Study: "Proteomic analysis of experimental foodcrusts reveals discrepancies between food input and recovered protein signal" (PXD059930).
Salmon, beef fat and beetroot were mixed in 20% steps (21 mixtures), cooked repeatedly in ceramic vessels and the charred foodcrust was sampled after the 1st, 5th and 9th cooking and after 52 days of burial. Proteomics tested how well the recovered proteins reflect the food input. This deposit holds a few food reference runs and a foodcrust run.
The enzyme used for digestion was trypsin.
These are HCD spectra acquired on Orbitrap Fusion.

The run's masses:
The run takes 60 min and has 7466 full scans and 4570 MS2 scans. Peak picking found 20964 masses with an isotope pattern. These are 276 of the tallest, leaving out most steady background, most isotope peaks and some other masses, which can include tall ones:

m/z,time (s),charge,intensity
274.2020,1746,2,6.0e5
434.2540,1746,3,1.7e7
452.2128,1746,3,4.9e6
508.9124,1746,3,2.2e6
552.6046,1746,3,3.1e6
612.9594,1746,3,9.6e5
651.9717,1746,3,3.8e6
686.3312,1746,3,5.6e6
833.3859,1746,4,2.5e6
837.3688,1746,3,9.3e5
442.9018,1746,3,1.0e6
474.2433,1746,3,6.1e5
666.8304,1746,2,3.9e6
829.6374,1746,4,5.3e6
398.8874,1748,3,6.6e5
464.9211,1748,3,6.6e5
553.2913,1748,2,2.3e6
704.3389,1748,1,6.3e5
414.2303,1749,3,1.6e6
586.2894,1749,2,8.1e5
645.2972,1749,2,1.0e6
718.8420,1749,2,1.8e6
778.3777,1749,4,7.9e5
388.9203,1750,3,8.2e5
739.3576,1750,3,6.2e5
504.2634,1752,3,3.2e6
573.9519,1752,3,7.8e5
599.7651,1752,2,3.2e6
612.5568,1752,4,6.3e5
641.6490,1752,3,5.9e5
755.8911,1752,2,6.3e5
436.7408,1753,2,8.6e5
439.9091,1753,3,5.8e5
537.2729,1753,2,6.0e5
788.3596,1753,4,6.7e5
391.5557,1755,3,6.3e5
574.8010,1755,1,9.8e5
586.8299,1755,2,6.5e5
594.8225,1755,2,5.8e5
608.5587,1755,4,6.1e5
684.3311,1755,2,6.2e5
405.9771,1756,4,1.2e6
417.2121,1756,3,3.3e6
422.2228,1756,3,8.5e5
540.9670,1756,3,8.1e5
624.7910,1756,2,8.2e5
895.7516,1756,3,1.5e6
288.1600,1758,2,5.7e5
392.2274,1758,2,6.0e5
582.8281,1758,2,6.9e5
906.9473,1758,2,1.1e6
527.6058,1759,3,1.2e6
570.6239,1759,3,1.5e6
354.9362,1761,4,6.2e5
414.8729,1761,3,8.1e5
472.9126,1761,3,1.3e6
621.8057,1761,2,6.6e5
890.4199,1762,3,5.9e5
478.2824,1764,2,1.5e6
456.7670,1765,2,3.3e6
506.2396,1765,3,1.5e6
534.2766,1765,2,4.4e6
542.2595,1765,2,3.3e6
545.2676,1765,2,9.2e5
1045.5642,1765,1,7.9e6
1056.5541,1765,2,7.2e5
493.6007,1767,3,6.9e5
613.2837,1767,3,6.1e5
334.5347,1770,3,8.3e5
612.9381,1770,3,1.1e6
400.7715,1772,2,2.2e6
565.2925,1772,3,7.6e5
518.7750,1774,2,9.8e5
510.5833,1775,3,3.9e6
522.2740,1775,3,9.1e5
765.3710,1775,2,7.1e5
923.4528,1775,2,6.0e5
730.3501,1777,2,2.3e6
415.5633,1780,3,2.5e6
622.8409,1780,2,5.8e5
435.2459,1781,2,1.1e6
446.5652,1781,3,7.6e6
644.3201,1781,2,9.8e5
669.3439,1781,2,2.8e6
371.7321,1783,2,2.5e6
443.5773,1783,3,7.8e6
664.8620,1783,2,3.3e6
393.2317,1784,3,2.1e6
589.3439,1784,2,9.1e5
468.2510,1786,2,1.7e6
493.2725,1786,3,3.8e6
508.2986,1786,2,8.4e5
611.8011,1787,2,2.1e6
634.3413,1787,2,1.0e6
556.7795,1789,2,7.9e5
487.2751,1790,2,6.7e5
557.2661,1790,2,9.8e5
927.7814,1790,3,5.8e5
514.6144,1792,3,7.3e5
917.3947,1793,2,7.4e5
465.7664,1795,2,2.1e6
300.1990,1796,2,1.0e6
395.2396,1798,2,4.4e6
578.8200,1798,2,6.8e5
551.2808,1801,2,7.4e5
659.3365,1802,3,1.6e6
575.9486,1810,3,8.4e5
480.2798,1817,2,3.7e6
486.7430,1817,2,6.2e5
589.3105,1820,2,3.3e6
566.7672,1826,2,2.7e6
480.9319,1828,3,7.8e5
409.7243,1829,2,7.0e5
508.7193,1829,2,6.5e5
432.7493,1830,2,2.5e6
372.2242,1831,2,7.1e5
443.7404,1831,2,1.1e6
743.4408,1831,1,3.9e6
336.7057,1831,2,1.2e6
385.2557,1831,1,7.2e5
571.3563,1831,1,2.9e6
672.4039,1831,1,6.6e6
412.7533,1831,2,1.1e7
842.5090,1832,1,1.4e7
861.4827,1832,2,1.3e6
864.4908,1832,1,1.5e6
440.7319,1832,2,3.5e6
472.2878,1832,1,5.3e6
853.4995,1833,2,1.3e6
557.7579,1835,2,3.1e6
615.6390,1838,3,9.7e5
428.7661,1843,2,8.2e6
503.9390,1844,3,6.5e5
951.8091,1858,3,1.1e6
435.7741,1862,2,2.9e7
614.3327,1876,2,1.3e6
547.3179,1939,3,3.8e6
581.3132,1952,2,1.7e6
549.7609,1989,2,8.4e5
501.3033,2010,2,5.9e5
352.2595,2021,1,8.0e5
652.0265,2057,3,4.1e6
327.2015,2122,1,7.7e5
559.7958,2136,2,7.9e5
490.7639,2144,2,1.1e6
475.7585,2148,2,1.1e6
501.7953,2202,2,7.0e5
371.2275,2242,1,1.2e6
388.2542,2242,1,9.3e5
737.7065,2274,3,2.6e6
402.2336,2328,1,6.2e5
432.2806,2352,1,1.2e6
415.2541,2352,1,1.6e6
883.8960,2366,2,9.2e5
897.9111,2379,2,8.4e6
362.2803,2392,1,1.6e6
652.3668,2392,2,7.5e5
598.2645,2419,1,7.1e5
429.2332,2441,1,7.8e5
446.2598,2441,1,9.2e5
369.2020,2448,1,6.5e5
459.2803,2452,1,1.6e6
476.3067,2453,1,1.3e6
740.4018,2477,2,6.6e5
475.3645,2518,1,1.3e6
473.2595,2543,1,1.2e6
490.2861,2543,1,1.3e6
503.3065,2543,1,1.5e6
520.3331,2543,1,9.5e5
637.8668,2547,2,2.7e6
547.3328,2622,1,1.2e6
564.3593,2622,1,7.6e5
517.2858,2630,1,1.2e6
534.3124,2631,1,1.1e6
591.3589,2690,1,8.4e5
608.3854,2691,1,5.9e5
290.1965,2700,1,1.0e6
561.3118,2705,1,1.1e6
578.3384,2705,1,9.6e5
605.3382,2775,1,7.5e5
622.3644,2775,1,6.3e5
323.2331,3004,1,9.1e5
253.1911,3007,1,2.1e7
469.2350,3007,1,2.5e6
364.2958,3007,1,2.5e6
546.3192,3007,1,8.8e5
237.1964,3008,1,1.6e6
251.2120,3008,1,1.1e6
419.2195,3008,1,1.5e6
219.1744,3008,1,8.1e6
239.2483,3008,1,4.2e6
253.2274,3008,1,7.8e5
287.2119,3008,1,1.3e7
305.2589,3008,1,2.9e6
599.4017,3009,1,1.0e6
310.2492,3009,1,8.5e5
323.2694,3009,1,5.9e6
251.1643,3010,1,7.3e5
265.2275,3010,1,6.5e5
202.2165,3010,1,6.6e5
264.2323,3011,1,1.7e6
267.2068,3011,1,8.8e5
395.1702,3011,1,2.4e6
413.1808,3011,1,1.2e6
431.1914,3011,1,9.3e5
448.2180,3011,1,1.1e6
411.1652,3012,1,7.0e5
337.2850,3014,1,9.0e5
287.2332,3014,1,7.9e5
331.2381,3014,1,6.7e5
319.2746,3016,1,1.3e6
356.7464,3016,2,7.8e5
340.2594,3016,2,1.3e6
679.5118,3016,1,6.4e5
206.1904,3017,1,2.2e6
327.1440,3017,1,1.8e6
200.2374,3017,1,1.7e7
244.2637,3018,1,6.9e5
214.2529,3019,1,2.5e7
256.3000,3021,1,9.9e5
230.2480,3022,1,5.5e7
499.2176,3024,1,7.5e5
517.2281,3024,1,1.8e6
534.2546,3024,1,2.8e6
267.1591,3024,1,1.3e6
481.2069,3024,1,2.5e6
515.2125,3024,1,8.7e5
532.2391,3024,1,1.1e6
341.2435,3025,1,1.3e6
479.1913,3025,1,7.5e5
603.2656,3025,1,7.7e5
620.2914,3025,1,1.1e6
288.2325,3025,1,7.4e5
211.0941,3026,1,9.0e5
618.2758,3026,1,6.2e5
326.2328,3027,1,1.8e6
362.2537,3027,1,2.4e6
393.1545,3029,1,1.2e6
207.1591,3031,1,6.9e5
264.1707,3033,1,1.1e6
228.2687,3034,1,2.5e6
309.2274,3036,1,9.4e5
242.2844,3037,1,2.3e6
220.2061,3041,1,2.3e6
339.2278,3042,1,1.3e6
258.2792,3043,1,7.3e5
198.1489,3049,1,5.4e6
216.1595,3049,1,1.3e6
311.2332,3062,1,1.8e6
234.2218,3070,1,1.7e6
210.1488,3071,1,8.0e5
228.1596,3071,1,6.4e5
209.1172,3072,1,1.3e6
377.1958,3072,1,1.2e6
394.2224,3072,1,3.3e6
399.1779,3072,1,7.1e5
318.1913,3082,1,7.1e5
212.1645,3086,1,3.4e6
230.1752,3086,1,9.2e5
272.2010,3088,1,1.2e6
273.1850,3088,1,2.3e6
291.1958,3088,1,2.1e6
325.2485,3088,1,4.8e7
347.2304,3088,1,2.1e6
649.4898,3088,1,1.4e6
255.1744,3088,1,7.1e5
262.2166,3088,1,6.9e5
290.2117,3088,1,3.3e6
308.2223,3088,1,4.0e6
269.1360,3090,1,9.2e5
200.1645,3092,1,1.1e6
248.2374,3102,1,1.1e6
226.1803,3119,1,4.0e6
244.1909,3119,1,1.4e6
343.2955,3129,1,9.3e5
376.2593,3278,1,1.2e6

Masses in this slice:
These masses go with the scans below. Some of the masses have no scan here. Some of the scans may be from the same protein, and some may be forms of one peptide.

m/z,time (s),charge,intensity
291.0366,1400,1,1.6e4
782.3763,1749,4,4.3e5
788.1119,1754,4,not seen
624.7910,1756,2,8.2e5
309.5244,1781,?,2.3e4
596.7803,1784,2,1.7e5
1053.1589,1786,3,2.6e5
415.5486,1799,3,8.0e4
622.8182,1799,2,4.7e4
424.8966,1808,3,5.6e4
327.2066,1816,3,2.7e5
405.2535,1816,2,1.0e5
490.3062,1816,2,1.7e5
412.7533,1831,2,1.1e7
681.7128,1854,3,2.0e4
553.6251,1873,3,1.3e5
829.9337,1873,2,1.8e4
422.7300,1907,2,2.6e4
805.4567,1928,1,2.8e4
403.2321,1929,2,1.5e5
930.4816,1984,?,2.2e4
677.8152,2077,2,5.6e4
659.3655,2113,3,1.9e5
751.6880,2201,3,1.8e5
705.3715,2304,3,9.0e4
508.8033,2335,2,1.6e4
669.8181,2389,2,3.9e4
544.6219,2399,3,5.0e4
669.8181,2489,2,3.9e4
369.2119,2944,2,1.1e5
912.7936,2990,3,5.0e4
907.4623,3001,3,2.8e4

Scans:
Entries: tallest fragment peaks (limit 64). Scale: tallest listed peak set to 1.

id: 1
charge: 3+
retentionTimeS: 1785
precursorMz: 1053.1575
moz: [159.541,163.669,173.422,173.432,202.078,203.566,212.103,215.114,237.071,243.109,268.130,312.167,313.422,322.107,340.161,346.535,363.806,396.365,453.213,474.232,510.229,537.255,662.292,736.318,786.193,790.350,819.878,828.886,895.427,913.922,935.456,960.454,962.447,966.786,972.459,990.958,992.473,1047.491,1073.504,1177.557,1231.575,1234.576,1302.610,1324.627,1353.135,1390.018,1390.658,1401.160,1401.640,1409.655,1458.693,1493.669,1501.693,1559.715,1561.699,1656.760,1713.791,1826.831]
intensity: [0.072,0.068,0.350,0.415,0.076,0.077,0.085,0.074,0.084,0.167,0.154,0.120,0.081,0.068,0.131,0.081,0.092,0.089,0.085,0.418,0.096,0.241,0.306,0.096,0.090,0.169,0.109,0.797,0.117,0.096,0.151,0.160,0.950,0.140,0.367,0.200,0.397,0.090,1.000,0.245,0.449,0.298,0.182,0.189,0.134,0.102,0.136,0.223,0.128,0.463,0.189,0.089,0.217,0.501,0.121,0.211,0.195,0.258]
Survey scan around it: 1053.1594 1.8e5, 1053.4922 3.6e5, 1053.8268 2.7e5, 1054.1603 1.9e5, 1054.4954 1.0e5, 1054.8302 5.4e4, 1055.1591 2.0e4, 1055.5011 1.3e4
Top hit: GGAGPP(ox)GPEGGKGAAGPP(ox)GPP(ox)GSAGTP(ox)GLQGMP(ox)GER
Estimated confidence: moderate, 75%
Protein: Collagen alpha-1(III) chain (COL3A1, P04258, Bos taurus), if the peptide is right
Annotated peaks: y4 (474.232), y6 (662.292), y7 (790.350), y9 (960.454), y10 (1073.504), y10 2+ (537.255), y12 (1231.575), y13 (1302.610), y16 (1559.715), y17 (1656.760), y17 2+ (828.886), y18 (1713.791), y19 (1826.831), y19 2+ (913.922), y20 2+ (962.447), y21 2+ (990.958), y29 2+ (1324.627), y30 2+ (1353.135), y31 2+ (1409.655), b4 (243.109), b5 (340.161), b6 (453.213), b7 (510.229), b9 (736.318), b15 (1177.557), b16 (1234.576), b19 (1501.693), b25 2+ (992.473), y17-H2O 2+ (819.878), y31-NH3 2+ (1401.160), a4 (215.114), a5 (312.167), prec-NH3 3+ (1047.491), internal GPP(ox) (268.130)

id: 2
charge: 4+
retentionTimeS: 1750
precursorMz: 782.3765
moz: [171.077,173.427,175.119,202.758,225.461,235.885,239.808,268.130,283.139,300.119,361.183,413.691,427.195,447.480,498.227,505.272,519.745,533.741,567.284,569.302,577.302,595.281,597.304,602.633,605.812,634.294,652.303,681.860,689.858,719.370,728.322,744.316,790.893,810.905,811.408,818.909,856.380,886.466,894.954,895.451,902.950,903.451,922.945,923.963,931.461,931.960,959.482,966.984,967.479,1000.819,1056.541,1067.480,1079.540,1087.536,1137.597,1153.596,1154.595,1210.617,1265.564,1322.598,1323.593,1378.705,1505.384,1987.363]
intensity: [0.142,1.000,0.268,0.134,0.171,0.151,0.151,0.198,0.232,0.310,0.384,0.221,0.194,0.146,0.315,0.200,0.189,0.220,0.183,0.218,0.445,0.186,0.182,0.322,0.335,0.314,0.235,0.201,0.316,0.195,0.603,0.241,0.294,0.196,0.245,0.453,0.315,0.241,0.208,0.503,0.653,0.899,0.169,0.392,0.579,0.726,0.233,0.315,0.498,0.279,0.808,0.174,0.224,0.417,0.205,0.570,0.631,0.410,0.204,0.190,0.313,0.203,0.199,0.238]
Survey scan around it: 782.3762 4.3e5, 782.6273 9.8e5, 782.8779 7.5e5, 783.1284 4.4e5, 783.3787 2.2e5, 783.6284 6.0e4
Top hit: GAP(ox)GEKGEGGPP(ox)GAAGPAGGSGPAGPP(ox)GP(ox)QGVKGER
Estimated confidence: very low, 35%
Protein: Collagen alpha-1(III) chain (COL3A1, P04258, Bos taurus), if the peptide is right
Annotated peaks: y1 (175.119), y3 (361.183), y8 (886.466), y10 (1056.541), y11 (1153.596), y11 2+ (577.302), y12 (1210.617), y12 2+ (605.812), y14 (1378.705), y14 2+ (689.858), y18 2+ (818.909), y20 2+ (902.950), y21 2+ (931.461), y22 2+ (966.984), y25 2+ (1087.536), b10 (856.380), b12 2+ (533.741), b16 (1322.598), y12-NH3 2+ (597.304), y21-NH3 2+ (922.945), b7-H2O (595.281), internal GPP(ox) (268.130), internal GPAG (283.139), internal P(ox)GE (300.119), internal PAGGSG (427.195), y20 2+ 13C (903.451), y21 2+ 13C (931.960), y22 2+ 13C (967.479), y11 13C (1154.595)

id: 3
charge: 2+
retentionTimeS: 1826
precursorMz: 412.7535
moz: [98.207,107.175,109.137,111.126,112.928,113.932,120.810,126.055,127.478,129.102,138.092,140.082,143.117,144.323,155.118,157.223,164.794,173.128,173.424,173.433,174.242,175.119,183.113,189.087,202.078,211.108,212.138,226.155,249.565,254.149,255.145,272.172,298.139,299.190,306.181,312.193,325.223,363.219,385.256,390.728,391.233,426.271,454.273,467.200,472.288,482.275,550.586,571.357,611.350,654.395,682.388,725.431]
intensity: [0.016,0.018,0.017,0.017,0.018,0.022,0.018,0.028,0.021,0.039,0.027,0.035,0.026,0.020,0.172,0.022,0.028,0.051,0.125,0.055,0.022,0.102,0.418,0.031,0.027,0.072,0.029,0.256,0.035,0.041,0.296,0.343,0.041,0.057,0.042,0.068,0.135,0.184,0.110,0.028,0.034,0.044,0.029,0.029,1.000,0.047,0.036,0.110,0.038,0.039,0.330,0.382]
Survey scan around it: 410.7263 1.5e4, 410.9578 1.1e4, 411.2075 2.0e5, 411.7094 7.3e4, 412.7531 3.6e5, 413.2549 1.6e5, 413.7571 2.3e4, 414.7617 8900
Top hit: no peptide assigned

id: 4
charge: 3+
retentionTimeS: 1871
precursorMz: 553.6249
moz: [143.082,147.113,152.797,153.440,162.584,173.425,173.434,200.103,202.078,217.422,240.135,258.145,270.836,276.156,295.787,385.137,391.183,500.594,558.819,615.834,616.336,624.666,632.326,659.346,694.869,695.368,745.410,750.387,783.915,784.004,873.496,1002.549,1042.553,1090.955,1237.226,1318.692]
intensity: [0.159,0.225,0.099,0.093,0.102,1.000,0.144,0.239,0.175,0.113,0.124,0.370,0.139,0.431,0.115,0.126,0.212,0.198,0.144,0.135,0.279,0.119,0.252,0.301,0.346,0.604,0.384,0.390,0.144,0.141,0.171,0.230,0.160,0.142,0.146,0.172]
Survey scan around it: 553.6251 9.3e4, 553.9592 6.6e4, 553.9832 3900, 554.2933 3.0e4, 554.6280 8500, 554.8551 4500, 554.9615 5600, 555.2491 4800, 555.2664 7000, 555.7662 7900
Top hit: AAQASDLEKIQLDEK
Estimated confidence: very high, 99%
Protein: Transaldolase (TALDO1, Q2TBL6, Bos taurus)
Annotated peaks: y1 (147.113), y2 (276.156), y3 (391.183), y5 (632.326), y6 (745.410), y8 (1002.549), y10 2+ (615.834), y11 2+ (659.346), y12 2+ (694.869), b2 (143.082), y2-H2O (258.145), y13-NH3 2+ (750.387), internal AQ (200.103)

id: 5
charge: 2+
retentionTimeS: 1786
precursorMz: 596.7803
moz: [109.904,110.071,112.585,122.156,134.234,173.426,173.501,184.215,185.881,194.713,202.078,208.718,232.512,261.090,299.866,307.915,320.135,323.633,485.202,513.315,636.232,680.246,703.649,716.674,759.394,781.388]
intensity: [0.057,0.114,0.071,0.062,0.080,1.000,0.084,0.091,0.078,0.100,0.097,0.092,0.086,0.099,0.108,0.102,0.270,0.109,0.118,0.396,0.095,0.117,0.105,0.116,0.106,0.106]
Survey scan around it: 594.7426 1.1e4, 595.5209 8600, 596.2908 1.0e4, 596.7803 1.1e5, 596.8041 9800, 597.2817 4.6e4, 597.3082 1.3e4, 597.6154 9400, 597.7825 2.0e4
Top hit: (pyro)-QAHNMDPQLR
Estimated confidence: high, 90%
Protein: Fatty acid synthase (FASN, Q71SP7, Bos taurus)
Annotated peaks: y4 (513.315), y6 (759.394), b3 (320.135), b6 (680.246), H immonium (110.071)

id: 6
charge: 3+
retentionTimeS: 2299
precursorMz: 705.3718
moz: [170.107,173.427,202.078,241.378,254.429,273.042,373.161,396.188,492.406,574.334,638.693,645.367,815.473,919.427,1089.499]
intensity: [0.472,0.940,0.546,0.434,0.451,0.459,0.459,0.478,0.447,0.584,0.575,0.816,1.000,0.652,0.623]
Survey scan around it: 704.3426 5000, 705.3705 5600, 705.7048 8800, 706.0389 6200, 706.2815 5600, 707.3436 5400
Top hit: GAP(ox)GPQGPP(ox)GAP(ox)GPLGIAGLTGAR
Estimated confidence: very low, 30%
Protein: Collagen alpha-1(III) chain (COL3A1, P04258, Bos taurus), if the peptide is right
Annotated peaks: y6 (574.334), y7 (645.367), y9 (815.473), b5 (396.188), b11 (919.427), b13 (1089.499)

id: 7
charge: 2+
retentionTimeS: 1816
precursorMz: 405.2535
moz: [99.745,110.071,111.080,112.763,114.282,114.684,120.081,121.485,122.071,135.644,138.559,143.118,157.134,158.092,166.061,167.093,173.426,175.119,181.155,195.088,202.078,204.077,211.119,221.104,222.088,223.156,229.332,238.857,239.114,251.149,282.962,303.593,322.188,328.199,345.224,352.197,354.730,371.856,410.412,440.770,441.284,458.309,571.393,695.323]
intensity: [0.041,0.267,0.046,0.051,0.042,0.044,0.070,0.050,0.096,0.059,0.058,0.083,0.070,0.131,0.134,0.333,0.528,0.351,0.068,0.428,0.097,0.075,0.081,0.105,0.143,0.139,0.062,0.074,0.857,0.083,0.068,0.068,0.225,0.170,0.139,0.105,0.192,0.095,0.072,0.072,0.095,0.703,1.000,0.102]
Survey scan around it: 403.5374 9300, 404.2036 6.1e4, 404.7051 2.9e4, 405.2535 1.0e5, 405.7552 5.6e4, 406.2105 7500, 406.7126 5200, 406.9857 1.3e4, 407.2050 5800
Top hit: THILGIR
Estimated confidence: very high, 98%
Protein: Fatty acid synthase (FASN, Q71SP7, Bos taurus)
Annotated peaks: y1 (175.119), y3 (345.224), y4 (458.309), y5 (571.393), y6 2+ (354.730), b2 (239.114), b3 (352.197), y1-NH3 (158.092), y3-NH3 (328.199), y4-NH3 (441.284), b2-H2O (221.104), a2 (211.119), internal HI-CO (223.156), internal HI (251.149), H immonium (110.071)

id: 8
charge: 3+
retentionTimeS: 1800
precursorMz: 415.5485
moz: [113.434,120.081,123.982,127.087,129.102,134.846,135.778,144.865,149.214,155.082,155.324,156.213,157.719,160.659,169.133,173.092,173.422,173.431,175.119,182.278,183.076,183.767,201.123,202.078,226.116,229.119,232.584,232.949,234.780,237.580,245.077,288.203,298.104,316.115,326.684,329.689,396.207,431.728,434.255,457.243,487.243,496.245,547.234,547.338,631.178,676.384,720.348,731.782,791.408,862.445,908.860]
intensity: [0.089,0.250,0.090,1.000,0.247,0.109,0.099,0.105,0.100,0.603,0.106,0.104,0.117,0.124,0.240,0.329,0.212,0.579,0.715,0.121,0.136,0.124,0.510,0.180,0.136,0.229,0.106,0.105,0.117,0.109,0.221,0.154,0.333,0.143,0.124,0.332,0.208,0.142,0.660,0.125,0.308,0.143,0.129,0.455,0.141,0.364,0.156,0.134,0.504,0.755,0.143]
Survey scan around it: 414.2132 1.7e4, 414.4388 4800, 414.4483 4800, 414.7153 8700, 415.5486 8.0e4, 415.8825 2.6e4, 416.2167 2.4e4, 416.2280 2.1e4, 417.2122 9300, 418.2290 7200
Top hit: GPVEADELMKR
Estimated confidence: very high, 99%
Protein: Glucose-6-phosphate 1-dehydrogenase (G6PD, A0AAA9SCJ6, Bos taurus)
Annotated peaks: y1 (175.119), y3 (434.255), y4 (547.338), y5 (676.384), y6 (791.408), y6 2+ (396.207), y7 (862.445), y7 2+ (431.728), y8 2+ (496.245), b2 (155.082), y5-H2O 2+ (329.689), y8-H2O 2+ (487.243), a2 (127.087), internal VE-CO (201.123), internal VE (229.119), internal DE (245.077), internal EAD-H2O (298.104), internal EAD (316.115)

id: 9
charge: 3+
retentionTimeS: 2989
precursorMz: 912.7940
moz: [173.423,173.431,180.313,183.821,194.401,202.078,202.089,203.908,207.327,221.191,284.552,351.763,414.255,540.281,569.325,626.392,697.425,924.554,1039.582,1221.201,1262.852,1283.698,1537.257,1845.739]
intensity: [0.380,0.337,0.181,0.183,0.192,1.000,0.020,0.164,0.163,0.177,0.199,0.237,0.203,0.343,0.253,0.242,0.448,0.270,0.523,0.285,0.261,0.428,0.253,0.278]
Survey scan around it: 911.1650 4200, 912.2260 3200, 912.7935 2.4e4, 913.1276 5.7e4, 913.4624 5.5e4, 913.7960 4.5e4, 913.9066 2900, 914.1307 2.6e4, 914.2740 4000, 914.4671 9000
Top hit: KGVEIVAINDPFIDLDYM(ox)VYMFK
Estimated confidence: very low, 35%
Other contenders: KGVEIVAINDPFIDLDYMVYM(ox)FK (very low, 25%)
Protein: Glyceraldehyde-3-phosphate dehydrogenase (gapdh, Q2A665, Salmo salar), if the peptide is right
Annotated peaks, assuming the first: b6 (626.392), b7 (697.425), b9 (924.554), b10 (1039.582), b12 (1283.698)

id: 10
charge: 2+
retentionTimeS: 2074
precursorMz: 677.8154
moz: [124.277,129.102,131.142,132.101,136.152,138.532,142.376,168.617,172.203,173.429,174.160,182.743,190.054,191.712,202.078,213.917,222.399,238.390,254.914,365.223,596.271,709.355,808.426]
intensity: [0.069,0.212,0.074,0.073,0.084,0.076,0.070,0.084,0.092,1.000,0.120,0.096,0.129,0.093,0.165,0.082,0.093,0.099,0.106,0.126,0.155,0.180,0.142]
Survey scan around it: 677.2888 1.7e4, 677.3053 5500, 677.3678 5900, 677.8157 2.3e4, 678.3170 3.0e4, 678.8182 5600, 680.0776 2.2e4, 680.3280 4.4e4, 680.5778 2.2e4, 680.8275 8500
Top hit: (ac)-M(ox)EEVVITGM(ox)SGK
Estimated confidence: high, 90%
Protein: Fatty acid synthase (FASN, Q71SP7, Bos taurus)
Annotated peaks: y6 (596.271), y7 (709.355), y8 (808.426), b1 (190.054), y1-H2O (129.102)

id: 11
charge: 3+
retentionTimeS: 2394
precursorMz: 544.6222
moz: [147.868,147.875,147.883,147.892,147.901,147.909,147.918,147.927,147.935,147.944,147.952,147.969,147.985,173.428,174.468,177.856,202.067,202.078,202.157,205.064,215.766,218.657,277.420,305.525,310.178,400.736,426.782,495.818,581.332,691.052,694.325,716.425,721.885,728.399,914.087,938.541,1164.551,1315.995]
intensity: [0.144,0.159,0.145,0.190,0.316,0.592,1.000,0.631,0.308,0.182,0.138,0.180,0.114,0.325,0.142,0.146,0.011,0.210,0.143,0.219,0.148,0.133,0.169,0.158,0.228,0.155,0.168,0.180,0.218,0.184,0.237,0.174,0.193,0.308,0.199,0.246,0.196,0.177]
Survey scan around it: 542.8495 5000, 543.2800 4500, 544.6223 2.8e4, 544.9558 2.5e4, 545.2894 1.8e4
Top hit: GM(ox)VDKFPLFTAVYK
Estimated confidence: high, 90%
Protein: Glycerol-3-phosphate dehydrogenase [NAD(+)], cytoplasmic (GPD1, Q5EA88, Bos taurus)
Annotated peaks: y2 (310.178), y5 (581.332), y6 (728.399), y8 (938.541), b2 (205.064), b6 (694.325)

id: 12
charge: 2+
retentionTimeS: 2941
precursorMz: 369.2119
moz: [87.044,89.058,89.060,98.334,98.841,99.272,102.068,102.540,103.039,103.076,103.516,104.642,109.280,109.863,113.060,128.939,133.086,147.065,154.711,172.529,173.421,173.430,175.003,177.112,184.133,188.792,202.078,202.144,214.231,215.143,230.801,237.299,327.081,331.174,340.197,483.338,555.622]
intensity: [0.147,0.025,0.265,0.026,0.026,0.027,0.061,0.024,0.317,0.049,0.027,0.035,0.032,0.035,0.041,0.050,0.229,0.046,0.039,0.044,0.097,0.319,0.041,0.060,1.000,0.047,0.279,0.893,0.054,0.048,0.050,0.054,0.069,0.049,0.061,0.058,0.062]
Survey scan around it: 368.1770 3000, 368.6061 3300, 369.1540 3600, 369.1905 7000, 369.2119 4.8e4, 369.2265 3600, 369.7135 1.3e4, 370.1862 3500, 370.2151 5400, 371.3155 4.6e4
Top hit: not identified

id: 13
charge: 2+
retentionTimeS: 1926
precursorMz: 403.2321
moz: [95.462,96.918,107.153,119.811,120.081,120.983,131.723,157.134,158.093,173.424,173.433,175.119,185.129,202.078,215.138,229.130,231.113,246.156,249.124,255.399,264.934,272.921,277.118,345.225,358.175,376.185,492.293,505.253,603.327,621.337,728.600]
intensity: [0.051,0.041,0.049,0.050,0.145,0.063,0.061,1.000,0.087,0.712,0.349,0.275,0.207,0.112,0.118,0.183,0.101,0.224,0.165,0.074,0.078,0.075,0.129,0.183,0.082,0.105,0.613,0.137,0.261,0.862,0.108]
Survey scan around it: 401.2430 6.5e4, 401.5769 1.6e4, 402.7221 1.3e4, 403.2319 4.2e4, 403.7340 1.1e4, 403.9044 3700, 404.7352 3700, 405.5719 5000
Top hit: ALEFVAR
Estimated confidence: high, 90%
Protein: Collagen alpha-3(VI) chain (COL6A3, E1BB91, Bos taurus)
Annotated peaks: y1 (175.119), y2 (246.156), y3 (345.225), y4 (492.293), y5 (621.337), b2 (185.129), y1-NH3 (158.093), y2-NH3 (229.130), y5-H2O (603.327), a2 (157.134), internal EF-CO (249.124), internal EF (277.118), internal EFV-H2O (358.175), internal EFV (376.185), F immonium (120.081)

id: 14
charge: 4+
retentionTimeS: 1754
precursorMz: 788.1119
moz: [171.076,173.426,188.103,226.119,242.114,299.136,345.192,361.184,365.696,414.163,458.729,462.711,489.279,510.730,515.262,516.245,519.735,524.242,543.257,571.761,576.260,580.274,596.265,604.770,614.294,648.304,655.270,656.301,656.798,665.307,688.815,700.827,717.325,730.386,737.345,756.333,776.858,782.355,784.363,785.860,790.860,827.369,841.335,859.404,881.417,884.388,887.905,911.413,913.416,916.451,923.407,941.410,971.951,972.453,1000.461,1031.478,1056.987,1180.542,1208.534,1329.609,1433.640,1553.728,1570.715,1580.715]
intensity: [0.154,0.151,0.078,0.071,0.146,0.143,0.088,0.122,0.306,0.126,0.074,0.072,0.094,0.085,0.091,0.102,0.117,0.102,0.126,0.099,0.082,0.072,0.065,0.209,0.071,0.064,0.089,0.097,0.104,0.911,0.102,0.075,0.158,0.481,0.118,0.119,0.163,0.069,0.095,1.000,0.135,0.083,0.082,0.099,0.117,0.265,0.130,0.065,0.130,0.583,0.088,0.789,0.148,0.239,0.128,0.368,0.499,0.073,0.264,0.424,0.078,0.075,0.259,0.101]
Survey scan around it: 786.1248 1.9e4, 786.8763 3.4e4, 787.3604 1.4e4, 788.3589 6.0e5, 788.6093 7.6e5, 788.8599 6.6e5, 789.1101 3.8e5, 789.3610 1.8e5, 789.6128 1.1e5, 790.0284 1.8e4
Top hit: GGP(ox)GERGEQGPP(ox)GPAGFP(ox)GAP(ox)GQNGEP(ox)GAKGER
Estimated confidence: moderate, 65%
Protein: Collagen alpha-1(III) chain (COL3A1, P04258, Bos taurus), if the peptide is right
Annotated peaks: y3 (361.184), y4 (489.279), y7 (730.386), y7 2+ (365.696), y9 (916.451), y9 2+ (458.729), y32 3+ (1031.478), b5 (414.163), b8 (756.333), b9 (884.388), b10 (941.410), b11 2+ (519.735), b12 2+ (576.260), b13 (1208.534), b13 2+ (604.770), b15 2+ (688.815), b16 (1433.640), b16 2+ (717.325), b17 (1580.715), b17 2+ (790.860), b20 2+ (911.413), y13-NH3 2+ (656.301), y16-NH3 2+ (776.858), b10-H2O (923.407), b11-H2O 2+ (510.730), a10 (913.416), a13 (1180.542), internal GP(ox) (171.076), internal GPA (226.119), internal P(ox)GA (242.114), internal P(ox)GQ (299.136), internal P(ox)GPAGF (543.257), y13-NH3 2+ 13C (656.798)

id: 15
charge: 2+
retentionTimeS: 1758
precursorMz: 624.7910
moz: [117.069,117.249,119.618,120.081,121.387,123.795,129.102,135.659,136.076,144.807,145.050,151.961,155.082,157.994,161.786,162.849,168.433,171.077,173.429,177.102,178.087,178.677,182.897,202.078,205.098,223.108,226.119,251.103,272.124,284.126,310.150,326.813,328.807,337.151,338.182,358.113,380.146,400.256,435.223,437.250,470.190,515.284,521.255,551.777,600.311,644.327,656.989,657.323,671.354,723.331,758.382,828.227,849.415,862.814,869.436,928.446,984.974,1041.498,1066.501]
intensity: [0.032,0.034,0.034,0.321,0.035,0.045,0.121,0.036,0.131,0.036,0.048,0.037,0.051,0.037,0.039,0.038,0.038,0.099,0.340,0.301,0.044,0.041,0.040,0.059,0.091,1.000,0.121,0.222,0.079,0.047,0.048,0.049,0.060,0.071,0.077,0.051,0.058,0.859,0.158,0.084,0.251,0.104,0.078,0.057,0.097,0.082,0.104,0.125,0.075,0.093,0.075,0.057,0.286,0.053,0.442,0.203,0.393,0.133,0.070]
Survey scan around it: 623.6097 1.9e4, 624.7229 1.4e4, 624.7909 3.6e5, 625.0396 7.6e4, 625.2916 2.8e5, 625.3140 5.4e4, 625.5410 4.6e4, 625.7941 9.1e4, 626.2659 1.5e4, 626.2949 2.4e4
Top hit: SYEPQEDPGVK
Estimated confidence: very high, 99%
Protein: a variant or close relative of Transaldolase (TALDO1, Q2TBL6, Bos taurus)
Annotated peaks: y4 (400.256), y5 (515.284), y6 (644.327), y8 (869.436), y8 2+ (435.223), b2 (251.103), b3 (380.146), y1-H2O (129.102), a2 (223.108), internal PQED (470.190), Y immonium (136.076)

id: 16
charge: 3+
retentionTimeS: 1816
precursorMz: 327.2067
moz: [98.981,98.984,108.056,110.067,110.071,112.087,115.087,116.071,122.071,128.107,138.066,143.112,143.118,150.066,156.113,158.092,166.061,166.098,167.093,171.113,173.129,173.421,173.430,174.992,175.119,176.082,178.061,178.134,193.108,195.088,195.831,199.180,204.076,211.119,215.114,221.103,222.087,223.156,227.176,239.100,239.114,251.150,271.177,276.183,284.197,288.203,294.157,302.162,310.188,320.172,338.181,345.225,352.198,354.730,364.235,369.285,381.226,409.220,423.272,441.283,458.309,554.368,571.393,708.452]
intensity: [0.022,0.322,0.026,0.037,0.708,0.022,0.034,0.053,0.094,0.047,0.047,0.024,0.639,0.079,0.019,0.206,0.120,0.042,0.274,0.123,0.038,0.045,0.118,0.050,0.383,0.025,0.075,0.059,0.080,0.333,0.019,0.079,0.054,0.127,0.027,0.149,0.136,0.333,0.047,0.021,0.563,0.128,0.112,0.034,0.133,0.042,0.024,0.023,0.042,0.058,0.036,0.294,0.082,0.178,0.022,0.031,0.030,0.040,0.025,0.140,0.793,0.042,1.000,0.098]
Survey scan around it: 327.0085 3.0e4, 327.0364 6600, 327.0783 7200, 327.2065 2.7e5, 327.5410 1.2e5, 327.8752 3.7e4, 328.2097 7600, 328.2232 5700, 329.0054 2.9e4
Against scan 7, the neutral mass is about 170.11 Da heavier. The two peak together, so the shorter may have broken off the longer in the ion source. The peaks in common include scan 7's y1, y3, y4, y5 and y6 2+. Moved by the same mass: that scan's b2 to 409.220 (b4 here).
Top hit: AVTHILGIR
Estimated confidence: very high, 99%
Protein: Fatty acid synthase (FASN, Q71SP7, Bos taurus)
Annotated peaks: y1 (175.119), y2 (288.203), y3 (345.225), y4 (458.309), y5 (571.393), y6 (708.452), y6 2+ (354.730), b2 (171.113), b4 (409.220), y1-NH3 (158.092), y2-NH3 (271.177), y4-NH3 (441.283), y5-NH3 (554.368), a2 (143.118), a4 (381.226), internal IL-CO (199.180), internal TH-CO (211.119), internal TH-H2O (221.103), internal HI-CO (223.156), internal IL (227.176), internal TH (239.114), internal HI (251.150), internal ILG (284.197), internal VTH-H2O (320.172), internal VTH (338.181), internal THI (352.198), internal HIL (364.235), H immonium (110.071), R-NH3 immonium (112.087)

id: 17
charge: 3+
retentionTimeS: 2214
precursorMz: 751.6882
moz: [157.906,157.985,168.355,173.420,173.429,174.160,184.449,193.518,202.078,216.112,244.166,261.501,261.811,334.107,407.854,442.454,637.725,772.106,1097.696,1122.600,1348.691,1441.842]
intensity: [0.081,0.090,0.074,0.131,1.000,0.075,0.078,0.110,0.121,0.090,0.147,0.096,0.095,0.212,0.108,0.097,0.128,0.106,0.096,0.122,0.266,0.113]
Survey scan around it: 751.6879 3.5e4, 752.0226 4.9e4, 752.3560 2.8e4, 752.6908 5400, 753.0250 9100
Top hit: DAM(ox)LDNQTPEFFQDVNKPK
Estimated confidence: low, 60%
Protein: Fatty acid synthase (FASN, Q71SP7, Bos taurus), if the peptide is right
Annotated peaks: y2 (244.166), y9 (1122.600), y11 (1348.691), b3 (334.107)

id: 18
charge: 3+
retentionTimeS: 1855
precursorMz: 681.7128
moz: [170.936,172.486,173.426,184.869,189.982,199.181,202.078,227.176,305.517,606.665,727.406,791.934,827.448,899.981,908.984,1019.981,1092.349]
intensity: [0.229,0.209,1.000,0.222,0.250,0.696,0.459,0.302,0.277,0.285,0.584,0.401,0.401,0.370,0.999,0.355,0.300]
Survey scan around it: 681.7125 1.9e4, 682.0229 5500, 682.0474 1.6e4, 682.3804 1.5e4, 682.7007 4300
Top hit: IIYAAADNKDKIVEGGPLR
Estimated confidence: low, 60%
Protein: Allergen Bos d 2 (Q28133, Bos taurus), if the peptide is right
Annotated peaks: y7 (727.406), y15 2+ (791.934), y16 2+ (827.448), y17 2+ (908.984), b2 (227.176), y17-H2O 2+ (899.981), a2 (199.181)

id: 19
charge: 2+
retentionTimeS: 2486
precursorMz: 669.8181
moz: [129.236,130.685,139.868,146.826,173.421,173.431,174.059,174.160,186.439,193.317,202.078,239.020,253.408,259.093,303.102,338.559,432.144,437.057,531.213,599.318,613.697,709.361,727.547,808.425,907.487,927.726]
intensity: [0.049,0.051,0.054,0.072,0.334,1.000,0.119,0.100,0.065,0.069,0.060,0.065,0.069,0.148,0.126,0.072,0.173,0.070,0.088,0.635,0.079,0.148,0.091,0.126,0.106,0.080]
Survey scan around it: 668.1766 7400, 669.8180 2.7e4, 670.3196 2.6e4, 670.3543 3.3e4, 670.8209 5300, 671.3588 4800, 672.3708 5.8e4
Compared with scan 10, this peptide measures about 15.99 Da lighter. Shared peaks include scan 10's y7 and y8. Moved by the same mass: scan 10's b1 to 174.059.
Top hit: (ac)-MEEVVITGM(ox)SGK
Estimated confidence: high, 90%
Protein: Fatty acid synthase (FASN, Q71SP7, Bos taurus)
Annotated peaks: y7 (709.361), y8 (808.425), y9 (907.487), b1 (174.059), b2 (303.102), b3 (432.144), b4 (531.213)

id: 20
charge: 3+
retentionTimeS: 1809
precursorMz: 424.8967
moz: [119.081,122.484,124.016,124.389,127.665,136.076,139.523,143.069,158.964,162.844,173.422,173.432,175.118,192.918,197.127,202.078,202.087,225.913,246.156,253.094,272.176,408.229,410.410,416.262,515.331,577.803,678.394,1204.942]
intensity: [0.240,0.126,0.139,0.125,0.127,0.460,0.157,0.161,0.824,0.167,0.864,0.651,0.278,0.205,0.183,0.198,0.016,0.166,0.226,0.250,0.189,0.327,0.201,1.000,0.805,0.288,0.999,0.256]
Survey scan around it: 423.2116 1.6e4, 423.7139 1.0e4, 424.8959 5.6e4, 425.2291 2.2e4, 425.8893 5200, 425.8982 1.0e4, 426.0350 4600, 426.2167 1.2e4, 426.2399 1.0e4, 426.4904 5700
Top hit: unknown

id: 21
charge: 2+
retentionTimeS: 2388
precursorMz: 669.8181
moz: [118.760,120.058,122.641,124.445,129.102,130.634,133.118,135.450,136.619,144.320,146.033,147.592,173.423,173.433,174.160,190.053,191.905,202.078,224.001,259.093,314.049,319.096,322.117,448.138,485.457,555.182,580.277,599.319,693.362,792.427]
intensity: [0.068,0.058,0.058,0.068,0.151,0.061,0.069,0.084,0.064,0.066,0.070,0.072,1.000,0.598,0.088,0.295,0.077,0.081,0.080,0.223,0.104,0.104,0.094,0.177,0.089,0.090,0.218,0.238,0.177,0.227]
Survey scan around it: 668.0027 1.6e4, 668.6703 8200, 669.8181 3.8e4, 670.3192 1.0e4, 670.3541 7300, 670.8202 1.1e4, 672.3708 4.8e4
Relative to scan 10, this peptide measures about 15.99 Da lighter. Recurring here: that scan's b1. Shifted by that mass: that scan's y6 to 580.277, y7 to 693.362, y8 to 792.427.
Top hit: (ac)-M(ox)EEVVITGMSGK
Estimated confidence: very high, 99%
Protein: Fatty acid synthase (FASN, Q71SP7, Bos taurus)
Annotated peaks: y6 (580.277), y7 (693.362), y8 (792.427), b1 (190.053), b2 (319.096), b3 (448.138), y1-H2O (129.102)

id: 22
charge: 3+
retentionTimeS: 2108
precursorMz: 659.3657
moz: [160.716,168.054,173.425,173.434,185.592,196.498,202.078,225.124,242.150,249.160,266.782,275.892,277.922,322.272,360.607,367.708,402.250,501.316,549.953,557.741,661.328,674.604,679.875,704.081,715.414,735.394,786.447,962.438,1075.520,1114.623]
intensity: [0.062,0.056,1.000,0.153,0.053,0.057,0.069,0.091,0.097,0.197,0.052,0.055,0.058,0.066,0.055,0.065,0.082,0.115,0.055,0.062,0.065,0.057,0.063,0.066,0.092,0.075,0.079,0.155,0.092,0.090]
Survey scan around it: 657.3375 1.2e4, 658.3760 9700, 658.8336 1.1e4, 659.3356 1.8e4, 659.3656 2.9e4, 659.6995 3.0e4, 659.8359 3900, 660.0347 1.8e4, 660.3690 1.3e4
Top hit: LYTLQDKTQVADVVINR
Estimated confidence: high, 90%
Protein: Fatty acid synthase (FASN, Q71SP7, Bos taurus)
Annotated peaks: y3 (402.250), y4 (501.316), y6 (715.414), y7 (786.447), y10 (1114.623), a2 (249.160)

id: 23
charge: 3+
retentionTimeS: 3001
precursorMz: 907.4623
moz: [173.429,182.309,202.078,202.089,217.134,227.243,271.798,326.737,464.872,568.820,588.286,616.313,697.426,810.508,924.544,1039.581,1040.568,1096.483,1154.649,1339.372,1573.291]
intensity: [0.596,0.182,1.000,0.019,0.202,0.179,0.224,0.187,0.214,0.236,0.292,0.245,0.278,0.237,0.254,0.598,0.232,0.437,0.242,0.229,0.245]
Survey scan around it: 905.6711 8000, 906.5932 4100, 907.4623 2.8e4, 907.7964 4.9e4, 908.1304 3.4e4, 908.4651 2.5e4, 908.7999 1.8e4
Top hit: KGVEIVAINDPFIDLDYMVYMFK
Estimated confidence: high, 90%
Protein: Glyceraldehyde-3-phosphate dehydrogenase (gapdh, Q2A665, Salmo salar)
Annotated peaks: y4 (588.286), y8 (1096.483), b7 (697.426), b8 (810.508), b9 (924.544), b10 (1039.581), b11 2+ (568.820)

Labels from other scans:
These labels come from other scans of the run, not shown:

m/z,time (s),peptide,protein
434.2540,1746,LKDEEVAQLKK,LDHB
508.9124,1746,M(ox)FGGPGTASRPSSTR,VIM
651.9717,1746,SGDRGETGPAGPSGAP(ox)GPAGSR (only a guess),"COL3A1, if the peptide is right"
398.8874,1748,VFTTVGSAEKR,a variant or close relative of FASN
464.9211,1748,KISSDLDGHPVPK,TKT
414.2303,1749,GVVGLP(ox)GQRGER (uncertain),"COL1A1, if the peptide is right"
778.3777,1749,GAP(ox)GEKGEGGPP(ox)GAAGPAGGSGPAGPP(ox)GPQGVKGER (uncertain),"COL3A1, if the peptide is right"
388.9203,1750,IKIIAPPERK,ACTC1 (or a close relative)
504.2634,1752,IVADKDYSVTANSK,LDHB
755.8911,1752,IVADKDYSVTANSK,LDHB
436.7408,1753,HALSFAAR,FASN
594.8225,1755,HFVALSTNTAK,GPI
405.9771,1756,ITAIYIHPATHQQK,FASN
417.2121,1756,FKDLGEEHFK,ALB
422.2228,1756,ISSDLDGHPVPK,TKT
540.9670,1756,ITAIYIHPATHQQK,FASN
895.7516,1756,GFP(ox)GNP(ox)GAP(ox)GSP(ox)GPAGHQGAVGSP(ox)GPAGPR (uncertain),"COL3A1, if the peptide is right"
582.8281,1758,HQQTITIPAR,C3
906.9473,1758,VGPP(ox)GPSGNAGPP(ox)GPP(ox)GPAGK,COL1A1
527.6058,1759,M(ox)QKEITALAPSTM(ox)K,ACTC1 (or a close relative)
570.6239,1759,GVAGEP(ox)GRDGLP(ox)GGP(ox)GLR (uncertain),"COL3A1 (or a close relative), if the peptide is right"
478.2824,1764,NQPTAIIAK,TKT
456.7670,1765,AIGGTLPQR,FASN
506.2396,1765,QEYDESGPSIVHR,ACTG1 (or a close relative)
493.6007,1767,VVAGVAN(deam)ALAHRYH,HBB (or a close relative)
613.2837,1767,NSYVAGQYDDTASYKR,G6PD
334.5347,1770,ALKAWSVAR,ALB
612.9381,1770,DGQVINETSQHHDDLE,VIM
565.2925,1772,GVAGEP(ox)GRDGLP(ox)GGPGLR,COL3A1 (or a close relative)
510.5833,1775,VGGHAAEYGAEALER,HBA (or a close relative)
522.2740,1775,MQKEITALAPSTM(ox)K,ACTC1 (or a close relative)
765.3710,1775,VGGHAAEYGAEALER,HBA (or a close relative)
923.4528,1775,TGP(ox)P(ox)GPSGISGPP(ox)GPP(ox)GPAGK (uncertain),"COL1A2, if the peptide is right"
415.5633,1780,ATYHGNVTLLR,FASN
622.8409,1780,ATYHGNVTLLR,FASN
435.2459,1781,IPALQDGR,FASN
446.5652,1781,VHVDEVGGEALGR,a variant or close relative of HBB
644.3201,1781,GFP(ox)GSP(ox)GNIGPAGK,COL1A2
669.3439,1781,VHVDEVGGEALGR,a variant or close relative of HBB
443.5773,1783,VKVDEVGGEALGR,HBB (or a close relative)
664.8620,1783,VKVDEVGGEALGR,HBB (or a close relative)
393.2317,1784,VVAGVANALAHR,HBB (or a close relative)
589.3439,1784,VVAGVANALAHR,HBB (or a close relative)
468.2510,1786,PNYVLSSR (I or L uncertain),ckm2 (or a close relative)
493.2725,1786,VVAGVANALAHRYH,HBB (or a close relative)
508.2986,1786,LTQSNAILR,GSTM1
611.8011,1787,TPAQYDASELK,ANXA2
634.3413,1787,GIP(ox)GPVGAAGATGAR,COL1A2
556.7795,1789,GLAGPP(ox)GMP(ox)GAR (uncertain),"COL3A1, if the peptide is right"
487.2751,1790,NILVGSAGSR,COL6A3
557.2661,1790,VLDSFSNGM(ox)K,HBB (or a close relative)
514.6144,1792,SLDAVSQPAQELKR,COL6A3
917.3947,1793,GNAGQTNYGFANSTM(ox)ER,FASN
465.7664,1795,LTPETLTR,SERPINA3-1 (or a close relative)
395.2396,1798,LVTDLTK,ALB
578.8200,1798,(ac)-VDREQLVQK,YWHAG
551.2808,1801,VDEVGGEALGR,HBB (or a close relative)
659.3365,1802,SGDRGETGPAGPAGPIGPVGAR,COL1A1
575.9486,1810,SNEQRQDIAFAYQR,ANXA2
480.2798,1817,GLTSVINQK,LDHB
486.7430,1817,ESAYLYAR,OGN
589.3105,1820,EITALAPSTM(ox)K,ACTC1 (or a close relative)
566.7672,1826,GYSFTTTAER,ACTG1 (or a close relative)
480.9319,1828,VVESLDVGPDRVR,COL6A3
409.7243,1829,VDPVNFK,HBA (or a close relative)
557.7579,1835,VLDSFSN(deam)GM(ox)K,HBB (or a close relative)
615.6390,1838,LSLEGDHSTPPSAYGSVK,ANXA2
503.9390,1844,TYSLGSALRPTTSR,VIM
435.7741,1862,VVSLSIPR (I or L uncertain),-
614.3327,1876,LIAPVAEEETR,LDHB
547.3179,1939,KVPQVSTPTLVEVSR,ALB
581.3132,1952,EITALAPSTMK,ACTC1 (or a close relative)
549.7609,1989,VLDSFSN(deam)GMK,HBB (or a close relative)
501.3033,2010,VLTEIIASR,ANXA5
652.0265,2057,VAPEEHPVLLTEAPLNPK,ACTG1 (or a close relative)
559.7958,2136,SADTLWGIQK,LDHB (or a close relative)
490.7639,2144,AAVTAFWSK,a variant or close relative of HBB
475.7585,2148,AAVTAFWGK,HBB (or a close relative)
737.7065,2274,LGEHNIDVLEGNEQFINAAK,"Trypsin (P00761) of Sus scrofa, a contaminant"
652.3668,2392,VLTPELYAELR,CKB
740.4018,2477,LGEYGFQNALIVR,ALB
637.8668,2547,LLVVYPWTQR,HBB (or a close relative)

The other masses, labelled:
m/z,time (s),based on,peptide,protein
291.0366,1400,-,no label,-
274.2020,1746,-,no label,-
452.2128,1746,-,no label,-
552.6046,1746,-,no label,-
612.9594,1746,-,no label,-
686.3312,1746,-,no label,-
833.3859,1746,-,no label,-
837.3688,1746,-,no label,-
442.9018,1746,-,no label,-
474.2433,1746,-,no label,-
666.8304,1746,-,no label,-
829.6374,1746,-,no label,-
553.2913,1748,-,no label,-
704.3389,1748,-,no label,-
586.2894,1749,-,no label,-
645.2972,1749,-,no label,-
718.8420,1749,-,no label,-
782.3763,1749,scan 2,GAP(ox)GEKGEGGPP(ox)GAAGPAGGSGPAGPP(ox)GP(ox)QGVKGER (only a guess),"COL3A1, if the peptide is right"
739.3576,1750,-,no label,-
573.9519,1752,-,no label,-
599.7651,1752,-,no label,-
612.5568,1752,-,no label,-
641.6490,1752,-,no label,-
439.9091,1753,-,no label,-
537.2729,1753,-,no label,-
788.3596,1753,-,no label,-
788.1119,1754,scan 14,GGP(ox)GERGEQGPP(ox)GPAGFP(ox)GAP(ox)GQNGEP(ox)GAKGER (uncertain),"COL3A1, if the peptide is right"
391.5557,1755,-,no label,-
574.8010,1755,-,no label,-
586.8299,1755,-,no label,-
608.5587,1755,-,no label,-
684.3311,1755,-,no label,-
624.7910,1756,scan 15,SYEPQEDPGVK,a variant or close relative of TALDO1
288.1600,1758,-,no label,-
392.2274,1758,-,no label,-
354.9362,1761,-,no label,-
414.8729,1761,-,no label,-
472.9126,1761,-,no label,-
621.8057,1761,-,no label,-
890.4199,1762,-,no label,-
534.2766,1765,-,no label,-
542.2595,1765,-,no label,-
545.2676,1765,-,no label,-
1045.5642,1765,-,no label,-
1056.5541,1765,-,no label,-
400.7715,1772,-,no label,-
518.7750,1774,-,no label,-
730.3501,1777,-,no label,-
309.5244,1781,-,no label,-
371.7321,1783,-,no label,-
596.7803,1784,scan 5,(pyro)-QAHNMDPQLR,FASN
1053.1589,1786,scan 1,GGAGPP(ox)GPEGGKGAAGPP(ox)GPP(ox)GSAGTP(ox)GLQGMP(ox)GER (uncertain),"COL3A1, if the peptide is right"
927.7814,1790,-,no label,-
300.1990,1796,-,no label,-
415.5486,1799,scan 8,GPVEADELMKR,G6PD
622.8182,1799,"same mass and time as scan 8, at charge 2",GPVEADELMKR,G6PD
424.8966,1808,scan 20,no label,-
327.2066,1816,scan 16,AVTHILGIR,FASN
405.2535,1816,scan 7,THILGIR,FASN
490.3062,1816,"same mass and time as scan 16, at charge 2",AVTHILGIR,FASN
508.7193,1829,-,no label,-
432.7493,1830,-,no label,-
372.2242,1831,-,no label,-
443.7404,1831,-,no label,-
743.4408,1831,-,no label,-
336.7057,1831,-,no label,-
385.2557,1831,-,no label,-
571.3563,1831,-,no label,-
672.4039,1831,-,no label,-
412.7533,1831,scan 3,no label,-
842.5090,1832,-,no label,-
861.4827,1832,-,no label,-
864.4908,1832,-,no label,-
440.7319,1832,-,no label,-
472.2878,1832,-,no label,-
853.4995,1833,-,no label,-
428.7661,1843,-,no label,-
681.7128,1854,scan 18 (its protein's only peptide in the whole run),IIYAAADNKDKIVEGGPLR (uncertain),"Allergen Bos d 2 (Q28133), if the peptide is right (rests on one peptide)"
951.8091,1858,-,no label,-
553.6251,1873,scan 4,AAQASDLEKIQLDEK,TALDO1
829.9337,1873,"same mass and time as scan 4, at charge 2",AAQASDLEKIQLDEK,TALDO1
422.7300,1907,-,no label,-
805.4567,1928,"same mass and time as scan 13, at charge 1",ALEFVAR,COL6A3
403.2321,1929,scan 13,ALEFVAR,COL6A3
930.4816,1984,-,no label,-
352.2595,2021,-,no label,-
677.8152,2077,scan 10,(ac)-M(ox)EEVVITGM(ox)SGK,FASN
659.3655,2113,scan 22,LYTLQDKTQVADVVINR,FASN
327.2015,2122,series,"probably an ethoxylated polymer, one of a series with steps of C2H4O",-
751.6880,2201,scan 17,DAM(ox)LDNQTPEFFQDVNKPK (uncertain),"FASN, if the peptide is right"
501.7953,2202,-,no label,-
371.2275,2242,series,"probably an ethoxylated polymer, one of a series with steps of C2H4O",-
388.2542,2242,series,"probably an ethoxylated polymer, one of a series with steps of C2H4O",-
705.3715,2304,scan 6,GAP(ox)GPQGPP(ox)GAP(ox)GPLGIAGLTGAR (only a guess),"COL3A1, if the peptide is right"
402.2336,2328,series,"probably an ethoxylated polymer, one of a series with steps of C2H4O",-
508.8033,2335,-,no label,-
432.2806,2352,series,"probably an ethoxylated polymer, one of a series with steps of C2H4O",-
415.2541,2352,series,"probably an ethoxylated polymer, one of a series with steps of C2H4O",-
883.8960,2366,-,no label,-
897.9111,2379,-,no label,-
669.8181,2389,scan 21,(ac)-M(ox)EEVVITGMSGK,FASN
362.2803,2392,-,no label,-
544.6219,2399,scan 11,GM(ox)VDKFPLFTAVYK,GPD1
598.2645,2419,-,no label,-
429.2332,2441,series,"probably an ethoxylated polymer, one of a series with steps of C2H4O",-
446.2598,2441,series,"probably an ethoxylated polymer, one of a series with steps of C2H4O",-
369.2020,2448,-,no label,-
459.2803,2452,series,"probably an ethoxylated polymer, one of a series with steps of C2H4O",-
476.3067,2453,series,"probably an ethoxylated polymer, one of a series with steps of C2H4O",-
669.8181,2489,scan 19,(ac)-MEEVVITGM(ox)SGK,FASN
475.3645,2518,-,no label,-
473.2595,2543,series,"probably an ethoxylated polymer, one of a series with steps of C2H4O",-
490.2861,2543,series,"probably an ethoxylated polymer, one of a series with steps of C2H4O",-
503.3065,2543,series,"probably an ethoxylated polymer, one of a series with steps of C2H4O",-
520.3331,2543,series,"probably an ethoxylated polymer, one of a series with steps of C2H4O",-
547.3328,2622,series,"probably an ethoxylated polymer, one of a series with steps of C2H4O",-
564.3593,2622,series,"probably an ethoxylated polymer, one of a series with steps of C2H4O",-
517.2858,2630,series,"probably an ethoxylated polymer, one of a series with steps of C2H4O",-
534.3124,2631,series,"probably an ethoxylated polymer, one of a series with steps of C2H4O",-
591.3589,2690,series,"probably an ethoxylated polymer, one of a series with steps of C2H4O",-
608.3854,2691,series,"probably an ethoxylated polymer, one of a series with steps of C2H4O",-
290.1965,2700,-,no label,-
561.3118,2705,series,"probably an ethoxylated polymer, one of a series with steps of C2H4O",-
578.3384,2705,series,"probably an ethoxylated polymer, one of a series with steps of C2H4O",-
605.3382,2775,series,"probably an ethoxylated polymer, one of a series with steps of C2H4O",-
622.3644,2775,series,"probably an ethoxylated polymer, one of a series with steps of C2H4O",-
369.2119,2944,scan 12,"probably an ethoxylated polymer, one of a series with steps of C2H4O",-
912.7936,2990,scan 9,KGVEIVAINDPFIDLDYM(ox)VYMFK (only a guess),"gapdh, if the peptide is right"
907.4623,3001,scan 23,KGVEIVAINDPFIDLDYMVYMFK,gapdh
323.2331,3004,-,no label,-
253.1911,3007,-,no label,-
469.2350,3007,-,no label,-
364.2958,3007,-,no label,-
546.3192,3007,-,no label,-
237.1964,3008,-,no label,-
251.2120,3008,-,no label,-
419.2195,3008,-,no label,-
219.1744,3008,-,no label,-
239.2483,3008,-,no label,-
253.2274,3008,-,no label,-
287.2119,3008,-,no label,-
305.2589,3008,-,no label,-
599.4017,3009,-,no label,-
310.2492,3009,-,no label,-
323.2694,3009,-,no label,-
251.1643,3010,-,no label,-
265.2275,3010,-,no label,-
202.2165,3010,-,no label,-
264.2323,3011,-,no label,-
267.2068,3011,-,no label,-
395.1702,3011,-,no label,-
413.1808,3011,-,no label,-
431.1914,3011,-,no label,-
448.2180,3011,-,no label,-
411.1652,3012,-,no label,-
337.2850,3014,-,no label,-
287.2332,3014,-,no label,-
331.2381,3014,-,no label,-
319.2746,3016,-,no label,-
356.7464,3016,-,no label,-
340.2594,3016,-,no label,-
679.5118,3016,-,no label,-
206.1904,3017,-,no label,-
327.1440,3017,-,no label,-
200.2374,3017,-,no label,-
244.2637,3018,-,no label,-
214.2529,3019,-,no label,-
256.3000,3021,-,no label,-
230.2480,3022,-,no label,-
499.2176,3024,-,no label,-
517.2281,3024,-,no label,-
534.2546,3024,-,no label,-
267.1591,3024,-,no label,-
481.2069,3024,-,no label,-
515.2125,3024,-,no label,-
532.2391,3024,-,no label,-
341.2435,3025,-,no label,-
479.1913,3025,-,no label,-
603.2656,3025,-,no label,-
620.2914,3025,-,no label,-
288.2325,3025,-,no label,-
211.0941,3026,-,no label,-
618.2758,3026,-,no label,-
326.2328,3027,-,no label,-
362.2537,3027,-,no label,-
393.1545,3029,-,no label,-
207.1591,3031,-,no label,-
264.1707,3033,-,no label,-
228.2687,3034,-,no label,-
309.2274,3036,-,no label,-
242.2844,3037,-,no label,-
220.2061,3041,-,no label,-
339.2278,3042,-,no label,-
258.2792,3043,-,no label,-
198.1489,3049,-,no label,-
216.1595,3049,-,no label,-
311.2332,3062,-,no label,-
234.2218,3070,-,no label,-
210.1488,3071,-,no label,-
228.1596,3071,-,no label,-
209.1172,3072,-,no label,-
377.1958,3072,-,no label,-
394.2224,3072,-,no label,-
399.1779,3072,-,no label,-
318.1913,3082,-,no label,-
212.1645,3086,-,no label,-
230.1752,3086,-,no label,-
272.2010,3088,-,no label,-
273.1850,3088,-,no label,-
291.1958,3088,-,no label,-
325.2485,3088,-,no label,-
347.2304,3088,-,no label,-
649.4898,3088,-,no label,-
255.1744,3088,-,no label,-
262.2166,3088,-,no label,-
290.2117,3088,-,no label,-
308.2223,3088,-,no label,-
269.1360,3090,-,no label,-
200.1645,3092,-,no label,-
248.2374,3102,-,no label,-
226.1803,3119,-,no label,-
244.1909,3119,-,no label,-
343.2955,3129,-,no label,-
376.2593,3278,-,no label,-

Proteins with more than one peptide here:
- Scans 4 and 15: 2 peptides of Transaldolase (TALDO1, Q2TBL6, Bos taurus) or of its close relatives.
- Scans 5, 7, 10, 16, 19, 21 and 22: 5 peptides of Fatty acid synthase (FASN, Q71SP7, Bos taurus). These scans cover residues 1-12, 71-80, 1070-1086 and 2132-2140 of its 2513 residues. Scan 17 may belong here too.